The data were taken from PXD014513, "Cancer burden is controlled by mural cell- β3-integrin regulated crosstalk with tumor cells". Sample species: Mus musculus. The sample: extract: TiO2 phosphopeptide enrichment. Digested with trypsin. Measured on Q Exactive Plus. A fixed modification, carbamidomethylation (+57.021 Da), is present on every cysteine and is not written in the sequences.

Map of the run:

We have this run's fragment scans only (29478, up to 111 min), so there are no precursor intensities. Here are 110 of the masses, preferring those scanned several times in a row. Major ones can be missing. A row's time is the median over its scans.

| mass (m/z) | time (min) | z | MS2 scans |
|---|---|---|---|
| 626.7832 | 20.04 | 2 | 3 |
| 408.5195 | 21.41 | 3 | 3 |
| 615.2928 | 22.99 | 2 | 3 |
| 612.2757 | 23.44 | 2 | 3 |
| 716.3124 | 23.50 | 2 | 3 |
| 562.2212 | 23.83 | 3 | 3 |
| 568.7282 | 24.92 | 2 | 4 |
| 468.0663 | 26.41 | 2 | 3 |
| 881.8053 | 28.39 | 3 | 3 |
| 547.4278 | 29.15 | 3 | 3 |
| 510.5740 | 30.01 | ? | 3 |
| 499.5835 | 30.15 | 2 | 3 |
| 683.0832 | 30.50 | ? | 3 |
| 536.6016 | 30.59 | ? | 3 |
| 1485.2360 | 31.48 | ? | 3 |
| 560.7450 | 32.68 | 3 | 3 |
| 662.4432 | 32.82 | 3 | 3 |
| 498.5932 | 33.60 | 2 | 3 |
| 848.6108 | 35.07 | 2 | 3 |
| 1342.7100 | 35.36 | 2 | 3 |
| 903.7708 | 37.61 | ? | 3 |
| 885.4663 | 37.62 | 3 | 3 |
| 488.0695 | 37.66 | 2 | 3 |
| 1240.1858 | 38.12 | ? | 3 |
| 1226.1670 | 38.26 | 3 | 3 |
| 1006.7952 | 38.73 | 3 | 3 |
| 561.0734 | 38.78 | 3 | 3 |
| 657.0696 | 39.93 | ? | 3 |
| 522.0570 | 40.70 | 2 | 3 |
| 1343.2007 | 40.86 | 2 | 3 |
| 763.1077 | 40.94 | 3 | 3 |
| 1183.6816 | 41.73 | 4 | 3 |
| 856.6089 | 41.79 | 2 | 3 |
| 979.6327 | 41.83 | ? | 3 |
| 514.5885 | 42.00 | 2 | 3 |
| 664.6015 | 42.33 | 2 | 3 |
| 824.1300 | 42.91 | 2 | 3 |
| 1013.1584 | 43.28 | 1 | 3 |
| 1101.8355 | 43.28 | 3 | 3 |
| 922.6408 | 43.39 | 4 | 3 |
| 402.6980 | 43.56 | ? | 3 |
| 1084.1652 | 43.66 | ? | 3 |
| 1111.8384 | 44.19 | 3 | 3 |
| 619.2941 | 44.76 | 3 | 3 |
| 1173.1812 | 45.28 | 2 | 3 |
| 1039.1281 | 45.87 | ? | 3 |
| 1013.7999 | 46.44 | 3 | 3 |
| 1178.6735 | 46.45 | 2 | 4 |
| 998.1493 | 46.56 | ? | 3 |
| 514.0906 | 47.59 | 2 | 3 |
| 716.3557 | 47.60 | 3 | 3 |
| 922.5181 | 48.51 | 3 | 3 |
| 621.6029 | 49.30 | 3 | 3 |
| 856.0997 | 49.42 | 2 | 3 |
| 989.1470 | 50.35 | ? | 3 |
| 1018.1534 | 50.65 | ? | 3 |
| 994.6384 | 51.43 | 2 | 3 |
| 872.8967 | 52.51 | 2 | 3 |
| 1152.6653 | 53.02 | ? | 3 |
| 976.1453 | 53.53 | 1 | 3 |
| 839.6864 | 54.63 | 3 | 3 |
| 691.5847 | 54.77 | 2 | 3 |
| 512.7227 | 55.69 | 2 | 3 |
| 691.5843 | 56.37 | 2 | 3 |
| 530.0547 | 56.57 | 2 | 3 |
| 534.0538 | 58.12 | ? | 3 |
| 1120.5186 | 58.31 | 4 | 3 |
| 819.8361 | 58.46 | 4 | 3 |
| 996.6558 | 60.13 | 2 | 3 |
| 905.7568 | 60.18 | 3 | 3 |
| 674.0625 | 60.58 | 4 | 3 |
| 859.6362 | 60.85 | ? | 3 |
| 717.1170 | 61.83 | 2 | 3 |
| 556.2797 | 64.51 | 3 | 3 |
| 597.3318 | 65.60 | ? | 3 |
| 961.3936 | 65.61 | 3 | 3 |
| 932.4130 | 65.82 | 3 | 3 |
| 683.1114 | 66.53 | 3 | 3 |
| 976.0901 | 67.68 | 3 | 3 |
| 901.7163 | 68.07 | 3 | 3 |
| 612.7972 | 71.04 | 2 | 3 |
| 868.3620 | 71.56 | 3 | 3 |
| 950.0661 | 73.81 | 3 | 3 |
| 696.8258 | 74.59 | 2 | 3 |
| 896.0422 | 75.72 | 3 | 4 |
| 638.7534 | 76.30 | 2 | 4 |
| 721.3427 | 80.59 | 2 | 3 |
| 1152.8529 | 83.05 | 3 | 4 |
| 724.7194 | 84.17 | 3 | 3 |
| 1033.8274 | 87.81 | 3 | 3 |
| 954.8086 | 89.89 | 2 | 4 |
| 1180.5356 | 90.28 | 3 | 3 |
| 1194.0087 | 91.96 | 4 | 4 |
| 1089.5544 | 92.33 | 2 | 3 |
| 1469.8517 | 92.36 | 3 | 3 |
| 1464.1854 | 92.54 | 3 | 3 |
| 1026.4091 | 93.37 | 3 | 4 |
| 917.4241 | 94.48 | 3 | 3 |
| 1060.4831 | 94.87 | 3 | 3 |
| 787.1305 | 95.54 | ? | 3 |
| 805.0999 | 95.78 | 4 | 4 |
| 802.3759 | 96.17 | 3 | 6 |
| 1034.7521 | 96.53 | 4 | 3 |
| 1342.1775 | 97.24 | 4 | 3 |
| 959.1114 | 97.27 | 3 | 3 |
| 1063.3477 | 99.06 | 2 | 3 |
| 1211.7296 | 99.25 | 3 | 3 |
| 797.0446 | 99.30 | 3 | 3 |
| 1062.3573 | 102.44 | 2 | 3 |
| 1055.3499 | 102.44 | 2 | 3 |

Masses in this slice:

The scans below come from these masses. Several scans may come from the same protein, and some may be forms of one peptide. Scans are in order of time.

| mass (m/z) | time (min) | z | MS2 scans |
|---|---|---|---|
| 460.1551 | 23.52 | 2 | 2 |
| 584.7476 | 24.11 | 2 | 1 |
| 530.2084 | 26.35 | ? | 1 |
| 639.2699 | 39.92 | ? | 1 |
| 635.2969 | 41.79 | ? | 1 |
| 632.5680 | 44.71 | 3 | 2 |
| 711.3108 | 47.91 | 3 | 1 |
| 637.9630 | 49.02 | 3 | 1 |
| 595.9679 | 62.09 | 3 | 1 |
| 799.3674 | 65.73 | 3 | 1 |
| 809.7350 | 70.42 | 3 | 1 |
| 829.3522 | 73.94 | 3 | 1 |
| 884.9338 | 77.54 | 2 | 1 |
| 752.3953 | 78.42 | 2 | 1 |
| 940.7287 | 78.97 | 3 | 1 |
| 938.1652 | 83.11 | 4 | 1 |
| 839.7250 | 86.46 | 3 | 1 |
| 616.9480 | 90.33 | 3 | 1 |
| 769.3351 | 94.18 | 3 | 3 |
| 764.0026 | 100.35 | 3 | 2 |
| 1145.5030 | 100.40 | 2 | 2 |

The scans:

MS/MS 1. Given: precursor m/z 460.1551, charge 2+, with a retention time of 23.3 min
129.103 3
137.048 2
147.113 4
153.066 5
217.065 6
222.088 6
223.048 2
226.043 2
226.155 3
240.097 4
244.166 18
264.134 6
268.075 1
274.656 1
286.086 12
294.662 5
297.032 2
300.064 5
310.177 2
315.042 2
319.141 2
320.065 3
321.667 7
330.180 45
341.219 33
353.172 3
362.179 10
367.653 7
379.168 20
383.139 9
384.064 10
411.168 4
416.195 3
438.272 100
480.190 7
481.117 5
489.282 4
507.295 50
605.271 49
Interpretation: S(+79.97)M(+15.99)S(+79.97)PPPK [very strong]
Source protein: Serine/arginine-rich splicing factor 6 (Srsf6, Q3TWW8)
Labelled peaks:
129.103 y1-H2O
147.113 y1
217.065 b2-H3PO4
226.155 y2-H2O
244.166 y2
297.032 b2-H2O
315.042 b2
341.219 y3
367.653 y6-H2O²⁺
384.064 b3-H3PO4
411.168 precursor-H3PO4²⁺
438.272 y4
481.117 b4-H3PO4
507.295 y5-H3PO4
605.271 y5

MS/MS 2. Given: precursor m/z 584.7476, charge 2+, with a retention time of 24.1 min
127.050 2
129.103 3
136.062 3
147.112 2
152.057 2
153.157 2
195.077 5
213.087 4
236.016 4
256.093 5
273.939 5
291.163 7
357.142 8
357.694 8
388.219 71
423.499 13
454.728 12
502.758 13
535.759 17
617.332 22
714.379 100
Interpretation: GS(+79.97)ETPGATPGSK [strong]; else GSET(+79.97)PGATPGSK [very weak]
Source protein: Splicing factor 3B subunit 1 (Sf3b1, Q99NB9)
Labelled peaks, assuming the first:
127.050 b2-H3PO4
129.103 y1-H2O
147.112 y1
256.093 b3-H3PO4
291.163 y3
357.142 b4-H3PO4
357.694 y8²⁺
388.219 y4
535.759 precursor-H3PO4²⁺
617.332 y7
714.379 y8

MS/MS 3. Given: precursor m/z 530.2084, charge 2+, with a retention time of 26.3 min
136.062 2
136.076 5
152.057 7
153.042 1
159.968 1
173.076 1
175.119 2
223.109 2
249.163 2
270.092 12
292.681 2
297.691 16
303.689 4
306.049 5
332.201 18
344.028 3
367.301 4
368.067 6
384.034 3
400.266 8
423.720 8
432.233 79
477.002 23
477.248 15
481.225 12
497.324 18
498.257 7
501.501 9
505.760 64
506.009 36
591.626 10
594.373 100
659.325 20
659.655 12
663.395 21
Interpretation: S(+79.97)MS(+79.97)PPPKR [very strong]
Source protein: Serine/arginine-rich splicing factor 6 (Srsf6, Q3TWW8)
Labelled peaks:
175.119 y1
249.163 y4²⁺
297.691 y5²⁺
332.201 y6-H3PO4²⁺
368.067 b3-H3PO4
400.266 y3
481.225 precursor-H3PO4²⁺
497.324 y4
594.373 y5
663.395 y6-H3PO4

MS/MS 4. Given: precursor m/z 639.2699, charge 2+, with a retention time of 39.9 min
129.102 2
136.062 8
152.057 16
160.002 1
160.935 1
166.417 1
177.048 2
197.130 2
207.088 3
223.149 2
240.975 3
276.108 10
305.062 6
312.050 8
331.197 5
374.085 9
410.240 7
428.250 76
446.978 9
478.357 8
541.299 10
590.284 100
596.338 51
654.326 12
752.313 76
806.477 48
Interpretation: S(+79.97)HS(+79.97)PLPAPPSK [very strong]
Source protein: Serine/arginine-rich splicing factor 6 (Srsf6, Q3TWW8)
Labelled peaks:
129.102 y1-H2O
207.088 b2-H3PO4
305.062 b2
331.197 y3
374.085 b3-H3PO4
410.240 y4-H2O
428.250 y4
590.284 precursor-H3PO4²⁺
596.338 y6
752.313 b7-H3PO4
806.477 y8

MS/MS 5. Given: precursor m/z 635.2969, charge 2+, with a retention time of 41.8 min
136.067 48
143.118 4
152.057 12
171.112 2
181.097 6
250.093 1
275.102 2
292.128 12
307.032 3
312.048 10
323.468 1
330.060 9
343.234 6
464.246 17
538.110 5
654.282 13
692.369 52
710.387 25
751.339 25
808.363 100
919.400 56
Interpretation: AVYQGPGSS(+79.97)PVK [moderate]; else AVYQGPGS(+79.97)SPVK [very weak]
Source protein: Catechol O-methyltransferase (Comt, O88587)
Labelled peaks, assuming the first:
143.118 a2
171.112 b2
292.128 internal YQ
343.234 y3
654.282 y6
710.387 y8-H3PO4
751.339 y7
808.363 y8
919.400 y9-NH3

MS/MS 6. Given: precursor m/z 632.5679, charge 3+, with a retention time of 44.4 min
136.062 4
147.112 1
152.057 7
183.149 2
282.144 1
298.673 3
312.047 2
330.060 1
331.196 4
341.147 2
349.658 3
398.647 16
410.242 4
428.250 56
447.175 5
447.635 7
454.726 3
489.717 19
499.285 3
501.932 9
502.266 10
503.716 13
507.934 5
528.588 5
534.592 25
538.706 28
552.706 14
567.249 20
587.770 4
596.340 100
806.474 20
Compared with scan 4, this peptide measures about 618.16 Da heavier. Shared peaks include that scan's y3, y4, y6 and y8.
Interpretation: S(+79.97)QS(+79.97)RS(+79.97)HS(+79.97)PLPAPPSK [strong]
Source protein: Serine/arginine-rich splicing factor 6 (Srsf6, Q3TWW8)
Labelled peaks:
147.112 y1
282.144 internal PPS
298.673 y6²⁺
331.196 y3
410.242 y4-H2O
428.250 y4
499.285 y5
596.340 y6
806.474 y8

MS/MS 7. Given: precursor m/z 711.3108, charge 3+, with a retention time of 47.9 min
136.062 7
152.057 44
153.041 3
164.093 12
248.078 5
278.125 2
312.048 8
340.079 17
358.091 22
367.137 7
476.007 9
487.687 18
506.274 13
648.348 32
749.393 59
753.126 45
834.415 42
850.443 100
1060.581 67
Interpretation: DNHSQADHS(+79.97)PLTTAAPFSR [moderate]; else DNHS(+79.97)QADHSPLTTAAPFSR [very weak]
Source protein: SH3 domain-binding protein 1 (Sh3bp1, P55194)
Labelled peaks, assuming the first:
367.137 b3
487.687 b9-H3PO4²⁺
506.274 y4
648.348 y6
749.393 y7
834.415 y16-H3PO4²⁺
850.443 y8
1060.581 y10

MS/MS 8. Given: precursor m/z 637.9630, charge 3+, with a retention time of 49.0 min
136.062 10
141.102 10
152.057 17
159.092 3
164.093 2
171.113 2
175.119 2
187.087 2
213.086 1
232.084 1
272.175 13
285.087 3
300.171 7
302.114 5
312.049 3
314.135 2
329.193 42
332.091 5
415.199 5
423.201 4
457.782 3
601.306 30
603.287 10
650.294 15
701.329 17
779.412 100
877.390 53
Interpretation: IWDPTPSHTPAGAAT(+79.97)PGR [strong]
Source protein: Splicing factor 3B subunit 1 (Sf3b1, Q99NB9)
Labelled peaks:
159.092 imm W
175.119 y1
213.086 internal DP
272.175 a2
300.171 b2
302.114 internal WD
314.135 internal DPT
329.193 y3
415.199 b3
423.201 internal TPSH
601.306 y13-H3PO4²⁺
650.294 y13²⁺
779.412 y9-H3PO4
877.390 y9

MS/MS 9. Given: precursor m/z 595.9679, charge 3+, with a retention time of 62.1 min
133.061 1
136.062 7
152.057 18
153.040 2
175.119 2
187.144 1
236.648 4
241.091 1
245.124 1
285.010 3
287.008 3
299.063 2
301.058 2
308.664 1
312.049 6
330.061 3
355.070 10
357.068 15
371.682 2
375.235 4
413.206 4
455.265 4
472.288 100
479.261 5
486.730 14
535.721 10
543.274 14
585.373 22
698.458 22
Interpretation: QPAS(+79.97)LHGSTELLPLSR [moderate]; else QPASLHGS(+79.97)TELLPLSR [very weak]
Source protein: Rab GTPase-binding effector protein 2 (Rabep2, Q91WG2)
Labelled peaks, assuming the first:
175.119 y1
236.648 y4²⁺
245.124 y2-NH3
308.664 b6-H3PO4²⁺
375.235 y3
455.265 y4-NH3
472.288 y4
479.261 b5-H3PO4
535.721 b10-H2O²⁺
585.373 y5
698.458 y6

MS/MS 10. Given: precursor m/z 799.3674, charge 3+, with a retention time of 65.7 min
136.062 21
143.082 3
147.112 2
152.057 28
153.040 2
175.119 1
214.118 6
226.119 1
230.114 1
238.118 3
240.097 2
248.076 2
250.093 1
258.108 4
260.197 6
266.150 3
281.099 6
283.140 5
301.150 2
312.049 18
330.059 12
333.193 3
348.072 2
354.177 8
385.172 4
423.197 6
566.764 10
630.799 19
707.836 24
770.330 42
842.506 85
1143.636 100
Interpretation: AAAASAAEAGIAT(+79.97)PGTEDSDDALLK [strong]
Source protein: 26S proteasome non-ATPase regulatory subunit 4 (Psmd4, O35226)
Labelled peaks:
143.082 b2
147.112 y1
214.118 b3
260.197 y2
354.177 b5-H2O
630.799 y12²⁺
707.836 y14-H3PO4²⁺

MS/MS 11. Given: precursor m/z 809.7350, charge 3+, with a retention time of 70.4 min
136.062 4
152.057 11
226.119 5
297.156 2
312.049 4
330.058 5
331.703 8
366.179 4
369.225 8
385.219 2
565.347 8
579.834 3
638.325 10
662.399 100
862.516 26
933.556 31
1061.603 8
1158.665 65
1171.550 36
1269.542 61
Interpretation: VERPSS(+79.97)PFSMAPQASLPPVPPR [weak]; else VERPS(+79.97)SPFSMAPQASLPPVPPR [very weak]; else VERPSSPFS(+79.97)MAPQASLPPVPPR [very weak]
Source protein: E3 ubiquitin-protein ligase CBL (Cbl, P22682)
Labelled peaks, assuming the first:
226.119 internal PQ
297.156 internal APQ
331.703 y6²⁺
369.225 y3
385.219 b3
565.347 y5
579.834 y11²⁺
638.325 b6-H3PO4
662.399 y6
862.516 y8
933.556 y9
1061.603 y10
1158.665 y11
1171.550 b11-H3PO4
1269.542 b11

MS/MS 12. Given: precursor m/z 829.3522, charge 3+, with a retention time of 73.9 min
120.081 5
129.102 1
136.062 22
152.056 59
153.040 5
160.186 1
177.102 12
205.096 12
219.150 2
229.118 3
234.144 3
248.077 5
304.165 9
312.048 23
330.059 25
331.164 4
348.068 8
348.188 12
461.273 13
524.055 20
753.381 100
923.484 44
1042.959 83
Interpretation: GFVEFEDS(+79.97)RDADDAVYELNSK [strong]
Source protein: Serine/arginine-rich splicing factor 6 (Srsf6, Q3TWW8)
Labelled peaks:
120.081 imm F
129.102 y1-H2O
177.102 a2
205.096 b2
229.118 internal VE
234.144 y2
304.165 b3
331.164 y3-NH3
348.188 y3
461.273 y4
753.381 y6
923.484 y8
1042.959 y18-H3PO4²⁺

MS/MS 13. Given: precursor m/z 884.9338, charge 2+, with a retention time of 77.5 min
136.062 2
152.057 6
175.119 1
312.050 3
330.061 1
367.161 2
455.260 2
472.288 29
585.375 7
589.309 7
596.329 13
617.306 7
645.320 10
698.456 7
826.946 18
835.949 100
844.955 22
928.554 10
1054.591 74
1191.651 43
Interpretation: (-17.03)-QPASLHGS(+79.97)TELLPLSR [strong]
Source protein: Rab GTPase-binding effector protein 2 (Rabep2, Q91WG2)
Labelled peaks:
175.119 y1
367.161 b4
455.260 y4-NH3
472.288 y4
585.375 y5
589.309 a6
596.329 y11-H3PO4²⁺
617.306 b6
645.320 y11²⁺
698.456 y6
835.949 precursor-H3PO4²⁺
928.554 y8
1054.591 y10-H3PO4
1191.651 y11-H3PO4

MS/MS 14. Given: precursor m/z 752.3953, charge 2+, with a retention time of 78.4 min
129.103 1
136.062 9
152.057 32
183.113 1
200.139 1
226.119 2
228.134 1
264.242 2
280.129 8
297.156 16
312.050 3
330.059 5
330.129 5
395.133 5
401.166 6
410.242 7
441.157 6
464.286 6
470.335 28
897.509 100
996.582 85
Interpretation: S(+79.97)LNLVDSPQPLLK [strong]
Source protein: Phosphorylase b kinase regulatory subunit alpha, liver isoform (Phka2, Q8BWJ3)
Labelled peaks:
129.103 y1-H2O
183.113 b2-H3PO4
200.139 internal LN-CO
226.119 internal PQ
228.134 internal LN
297.156 b3-H3PO4
395.133 b3
410.242 b4-H3PO4
470.335 y4
897.509 y8
996.582 y9

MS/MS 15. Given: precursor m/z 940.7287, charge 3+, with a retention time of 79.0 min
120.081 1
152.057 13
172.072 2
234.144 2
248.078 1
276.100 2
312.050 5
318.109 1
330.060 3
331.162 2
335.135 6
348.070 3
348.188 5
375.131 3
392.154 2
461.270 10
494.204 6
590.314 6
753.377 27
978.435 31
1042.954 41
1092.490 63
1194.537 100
Against scan 12, this peptide measures about 334.13 Da heavier. Recurring here: that scan's y2, y3, y4 and y6.
Interpretation: NGYGFVEFEDS(+79.97)RDADDAVYELNSK [strong]
Source protein: Serine/arginine-rich splicing factor 6 (Srsf6, Q3TWW8)
Labelled peaks:
120.081 imm F
172.072 b2
234.144 y2
318.109 b3-NH3
331.162 y3-NH3
335.135 b3
348.188 y3
375.131 b4-NH3
392.154 b4
461.270 y4
590.314 y5
753.377 y6
978.435 y17-H3PO4²⁺
1042.954 y18-H3PO4²⁺
1092.490 y19-H3PO4²⁺
1194.537 y21-H3PO4²⁺

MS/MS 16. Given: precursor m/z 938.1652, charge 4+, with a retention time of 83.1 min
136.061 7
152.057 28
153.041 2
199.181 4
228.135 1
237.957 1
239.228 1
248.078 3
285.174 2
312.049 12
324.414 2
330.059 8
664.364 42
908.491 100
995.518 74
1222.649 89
Interpretation: ILS(+79.97)DDEDEDEEDAFKGSHTNSINISPFPFSSVK [very weak]; else ILSDDEDEDEEDAFKGS(+79.97)HTNSINISPFPFSSVK [very weak]; else ILSDDEDEDEEDAFKGSHT(+79.97)NSINISPFPFSSVK [very weak]; else ILSDDEDEDEEDAFKGSHTNS(+79.97)INISPFPFSSVK [very weak]
Source protein: DNA excision repair protein ERCC-6-like (Ercc6l, Q8BHK9), if the peptide is right
Labelled peaks, assuming the first:
199.181 a2
228.135 internal IN
664.364 y6
908.491 y8
995.518 y9
1222.649 y11

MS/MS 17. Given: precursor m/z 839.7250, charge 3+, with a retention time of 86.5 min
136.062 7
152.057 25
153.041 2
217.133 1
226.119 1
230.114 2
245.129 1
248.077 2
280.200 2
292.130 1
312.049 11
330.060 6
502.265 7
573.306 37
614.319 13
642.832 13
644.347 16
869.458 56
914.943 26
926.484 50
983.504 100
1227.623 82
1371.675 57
Interpretation: (+42.01)-ST(+79.97)PPLAPTGMASGPFGGPQAQQAAR [moderate]; else (+42.01)-S(+79.97)TPPLAPTGMASGPFGGPQAQQAAR [very weak]
Source protein: Mediator of RNA polymerase II transcription subunit 30 (Med30, Q9CQI9)
Labelled peaks, assuming the first:
217.133 internal PF-CO
226.119 internal PQ
245.129 internal PF
573.306 y5
614.319 y12²⁺
642.832 y13²⁺
644.347 y6
869.458 y8
914.943 y19²⁺
926.484 y9
983.504 y10
1227.623 y12
1371.675 y14

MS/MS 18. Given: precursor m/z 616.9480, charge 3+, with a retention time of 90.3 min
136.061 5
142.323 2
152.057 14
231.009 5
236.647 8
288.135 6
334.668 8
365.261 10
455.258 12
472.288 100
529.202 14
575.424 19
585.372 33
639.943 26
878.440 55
Interpretation: (-17.03)-QPAS(+79.97)LHGS(+79.97)TELLPLSR [very weak]; else (-17.03)-QPAS(+79.97)LHGST(+79.97)ELLPLSR [very weak]; else (-17.03)-QPASLHGS(+79.97)T(+79.97)ELLPLSR [very weak]
Source protein: Rab GTPase-binding effector protein 2 (Rabep2, Q91WG2), if the peptide is right
Labelled peaks, assuming the first:
236.647 y4²⁺
455.258 y4-NH3
472.288 y4
585.372 y5

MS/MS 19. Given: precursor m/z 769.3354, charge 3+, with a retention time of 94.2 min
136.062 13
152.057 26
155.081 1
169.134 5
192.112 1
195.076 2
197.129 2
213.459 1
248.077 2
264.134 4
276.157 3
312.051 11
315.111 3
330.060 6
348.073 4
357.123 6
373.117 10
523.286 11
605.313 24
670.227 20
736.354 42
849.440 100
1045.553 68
Interpretation: (-17.03)-QMNM(+15.99)S(+79.97)PPPGNAGPVIMSLEEK [weak]; else (-17.03)-QM(+15.99)NMS(+79.97)PPPGNAGPVIMSLEEK [weak]
Source protein: Polyadenylate-binding protein 2 (Pabpn1, Q8CCS6)
Labelled peaks, assuming the first:
155.081 internal PG
169.134 internal PV-CO
197.129 internal PV
276.157 y2
357.123 b3
523.286 y9²⁺
605.313 y5
670.227 b6-H3PO4
736.354 y6
849.440 y7
1045.553 y9

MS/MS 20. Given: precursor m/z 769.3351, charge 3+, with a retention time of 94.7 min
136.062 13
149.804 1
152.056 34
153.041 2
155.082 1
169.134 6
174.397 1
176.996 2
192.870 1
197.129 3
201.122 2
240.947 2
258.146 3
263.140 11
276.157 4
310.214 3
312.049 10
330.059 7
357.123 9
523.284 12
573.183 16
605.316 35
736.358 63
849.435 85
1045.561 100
Interpretation: (-17.03)-QMNM(+15.99)S(+79.97)PPPGNAGPVIMSLEEK [strong]; else (-17.03)-QM(+15.99)NMS(+79.97)PPPGNAGPVIMSLEEK [very weak]
Source protein: Polyadenylate-binding protein 2 (Pabpn1, Q8CCS6)
Labelled peaks, assuming the first:
155.082 internal PG
169.134 internal PV-CO
197.129 internal PV
201.122 internal SL
258.146 y2-H2O
276.157 y2
310.214 internal PVI
357.123 b3
523.284 y9²⁺
573.183 b5-H3PO4
605.316 y5
736.358 y6
849.435 y7
1045.561 y9

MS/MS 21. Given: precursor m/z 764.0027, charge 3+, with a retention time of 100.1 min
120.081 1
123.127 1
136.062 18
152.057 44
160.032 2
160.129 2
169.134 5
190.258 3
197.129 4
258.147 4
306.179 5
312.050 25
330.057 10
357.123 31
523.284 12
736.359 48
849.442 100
Against scan 20, the neutral mass is about 16.00 Da lighter. The peaks in common include scan 20's b3, y6, y7 and y9²⁺.
Interpretation: (-17.03)-QMNMS(+79.97)PPPGNAGPVIMSLEEK [weak]
Source protein: Polyadenylate-binding protein 2 (Pabpn1, Q8CCS6), if the peptide is right
Labelled peaks:
169.134 internal PV-CO
197.129 internal PV
258.147 y2-H2O
357.123 b3
523.284 y9²⁺
736.359 y6
849.442 y7

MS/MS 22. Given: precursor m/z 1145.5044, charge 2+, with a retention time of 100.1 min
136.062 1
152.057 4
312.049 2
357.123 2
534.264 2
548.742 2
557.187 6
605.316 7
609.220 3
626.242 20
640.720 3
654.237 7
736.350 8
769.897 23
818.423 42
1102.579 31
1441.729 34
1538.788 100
Against scan 20, this peptide measures about 15.99 Da lighter. Recurring here: that scan's b3, y5 and y6.
Interpretation: (-17.03)-QMNMS(+79.97)PPPGNAGPVIMSLEEK [strong]
Source protein: Polyadenylate-binding protein 2 (Pabpn1, Q8CCS6)
Labelled peaks:
357.123 b3
534.264 internal PPPGNA
557.187 b5-H3PO4
605.316 y5
654.237 b6-H3PO4
736.350 y6
769.897 y15²⁺
818.423 y16²⁺
1102.579 y10
1441.729 y14
1538.788 y15

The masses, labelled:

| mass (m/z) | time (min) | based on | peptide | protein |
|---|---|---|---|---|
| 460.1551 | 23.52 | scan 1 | S(+79.97)M(+15.99)S(+79.97)PPPK | Srsf6 |
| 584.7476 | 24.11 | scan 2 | GS(+79.97)ETPGATPGSK (site uncertain) | Sf3b1 |
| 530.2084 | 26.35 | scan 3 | S(+79.97)MS(+79.97)PPPKR | Srsf6 |
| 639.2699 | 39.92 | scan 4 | S(+79.97)HS(+79.97)PLPAPPSK | Srsf6 |
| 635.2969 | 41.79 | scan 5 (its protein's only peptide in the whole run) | AVYQGPGSS(+79.97)PVK (site uncertain) | Comt (rests on one peptide) |
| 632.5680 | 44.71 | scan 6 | S(+79.97)QS(+79.97)RS(+79.97)HS(+79.97)PLPAPPSK | Srsf6 |
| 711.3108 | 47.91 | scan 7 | DNHSQADHS(+79.97)PLTTAAPFSR (site uncertain) | Sh3bp1 |
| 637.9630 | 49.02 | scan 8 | IWDPTPSHTPAGAAT(+79.97)PGR | Sf3b1 |
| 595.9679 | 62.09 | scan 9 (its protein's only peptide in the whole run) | QPAS(+79.97)LHGSTELLPLSR (site uncertain) | Rabep2 (rests on one peptide) |
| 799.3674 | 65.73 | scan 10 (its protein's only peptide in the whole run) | AAAASAAEAGIAT(+79.97)PGTEDSDDALLK | Psmd4 (rests on one peptide) |
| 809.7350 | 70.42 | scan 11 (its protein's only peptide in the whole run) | VERPSS(+79.97)PFSMAPQASLPPVPPR (site uncertain) | Cbl (rests on one peptide) |
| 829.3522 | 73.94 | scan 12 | GFVEFEDS(+79.97)RDADDAVYELNSK | Srsf6 |
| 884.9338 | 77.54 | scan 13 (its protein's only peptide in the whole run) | (-17.03)-QPASLHGS(+79.97)TELLPLSR | Rabep2 (rests on one peptide) |
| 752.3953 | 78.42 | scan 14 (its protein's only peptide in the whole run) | S(+79.97)LNLVDSPQPLLK | Phka2 (rests on one peptide) |
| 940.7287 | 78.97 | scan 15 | NGYGFVEFEDS(+79.97)RDADDAVYELNSK | Srsf6 |
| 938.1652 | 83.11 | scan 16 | ILS(+79.97)DDEDEDEEDAFKGSHTNSINISPFPFSSVK (only a guess) | Ercc6l, if the peptide is right |
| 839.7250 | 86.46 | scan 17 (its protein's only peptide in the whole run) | (+42.01)-ST(+79.97)PPLAPTGMASGPFGGPQAQQAAR (site uncertain) | Med30 (rests on one peptide) |
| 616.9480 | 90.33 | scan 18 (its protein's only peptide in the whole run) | (-17.03)-QPAS(+79.97)LHGS(+79.97)TELLPLSR (only a guess) | Rabep2, if the peptide is right (rests on one peptide) |
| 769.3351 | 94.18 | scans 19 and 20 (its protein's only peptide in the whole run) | (-17.03)-QMNM(+15.99)S(+79.97)PPPGNAGPVIMSLEEK (site uncertain) | Pabpn1 (rests on one peptide) |
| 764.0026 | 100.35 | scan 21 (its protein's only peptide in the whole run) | (-17.03)-QMNMS(+79.97)PPPGNAGPVIMSLEEK (uncertain) | Pabpn1, if the peptide is right (rests on one peptide) |
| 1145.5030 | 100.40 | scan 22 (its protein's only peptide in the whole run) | (-17.03)-QMNMS(+79.97)PPPGNAGPVIMSLEEK | Pabpn1 (rests on one peptide) |

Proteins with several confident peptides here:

- Scans 1, 3, 4, 6, 12 and 15: 6 peptides of Serine/arginine-rich splicing factor 6 (Srsf6, Q3TWW8). These scans cover residues 35-58, 297-311 and 314-321 of its 339 residues.
- Scans 2 and 8: 2 peptides of Splicing factor 3B subunit 1 (Sf3b1, Q99NB9). These scans cover residues 241-270 of its 1304 residues.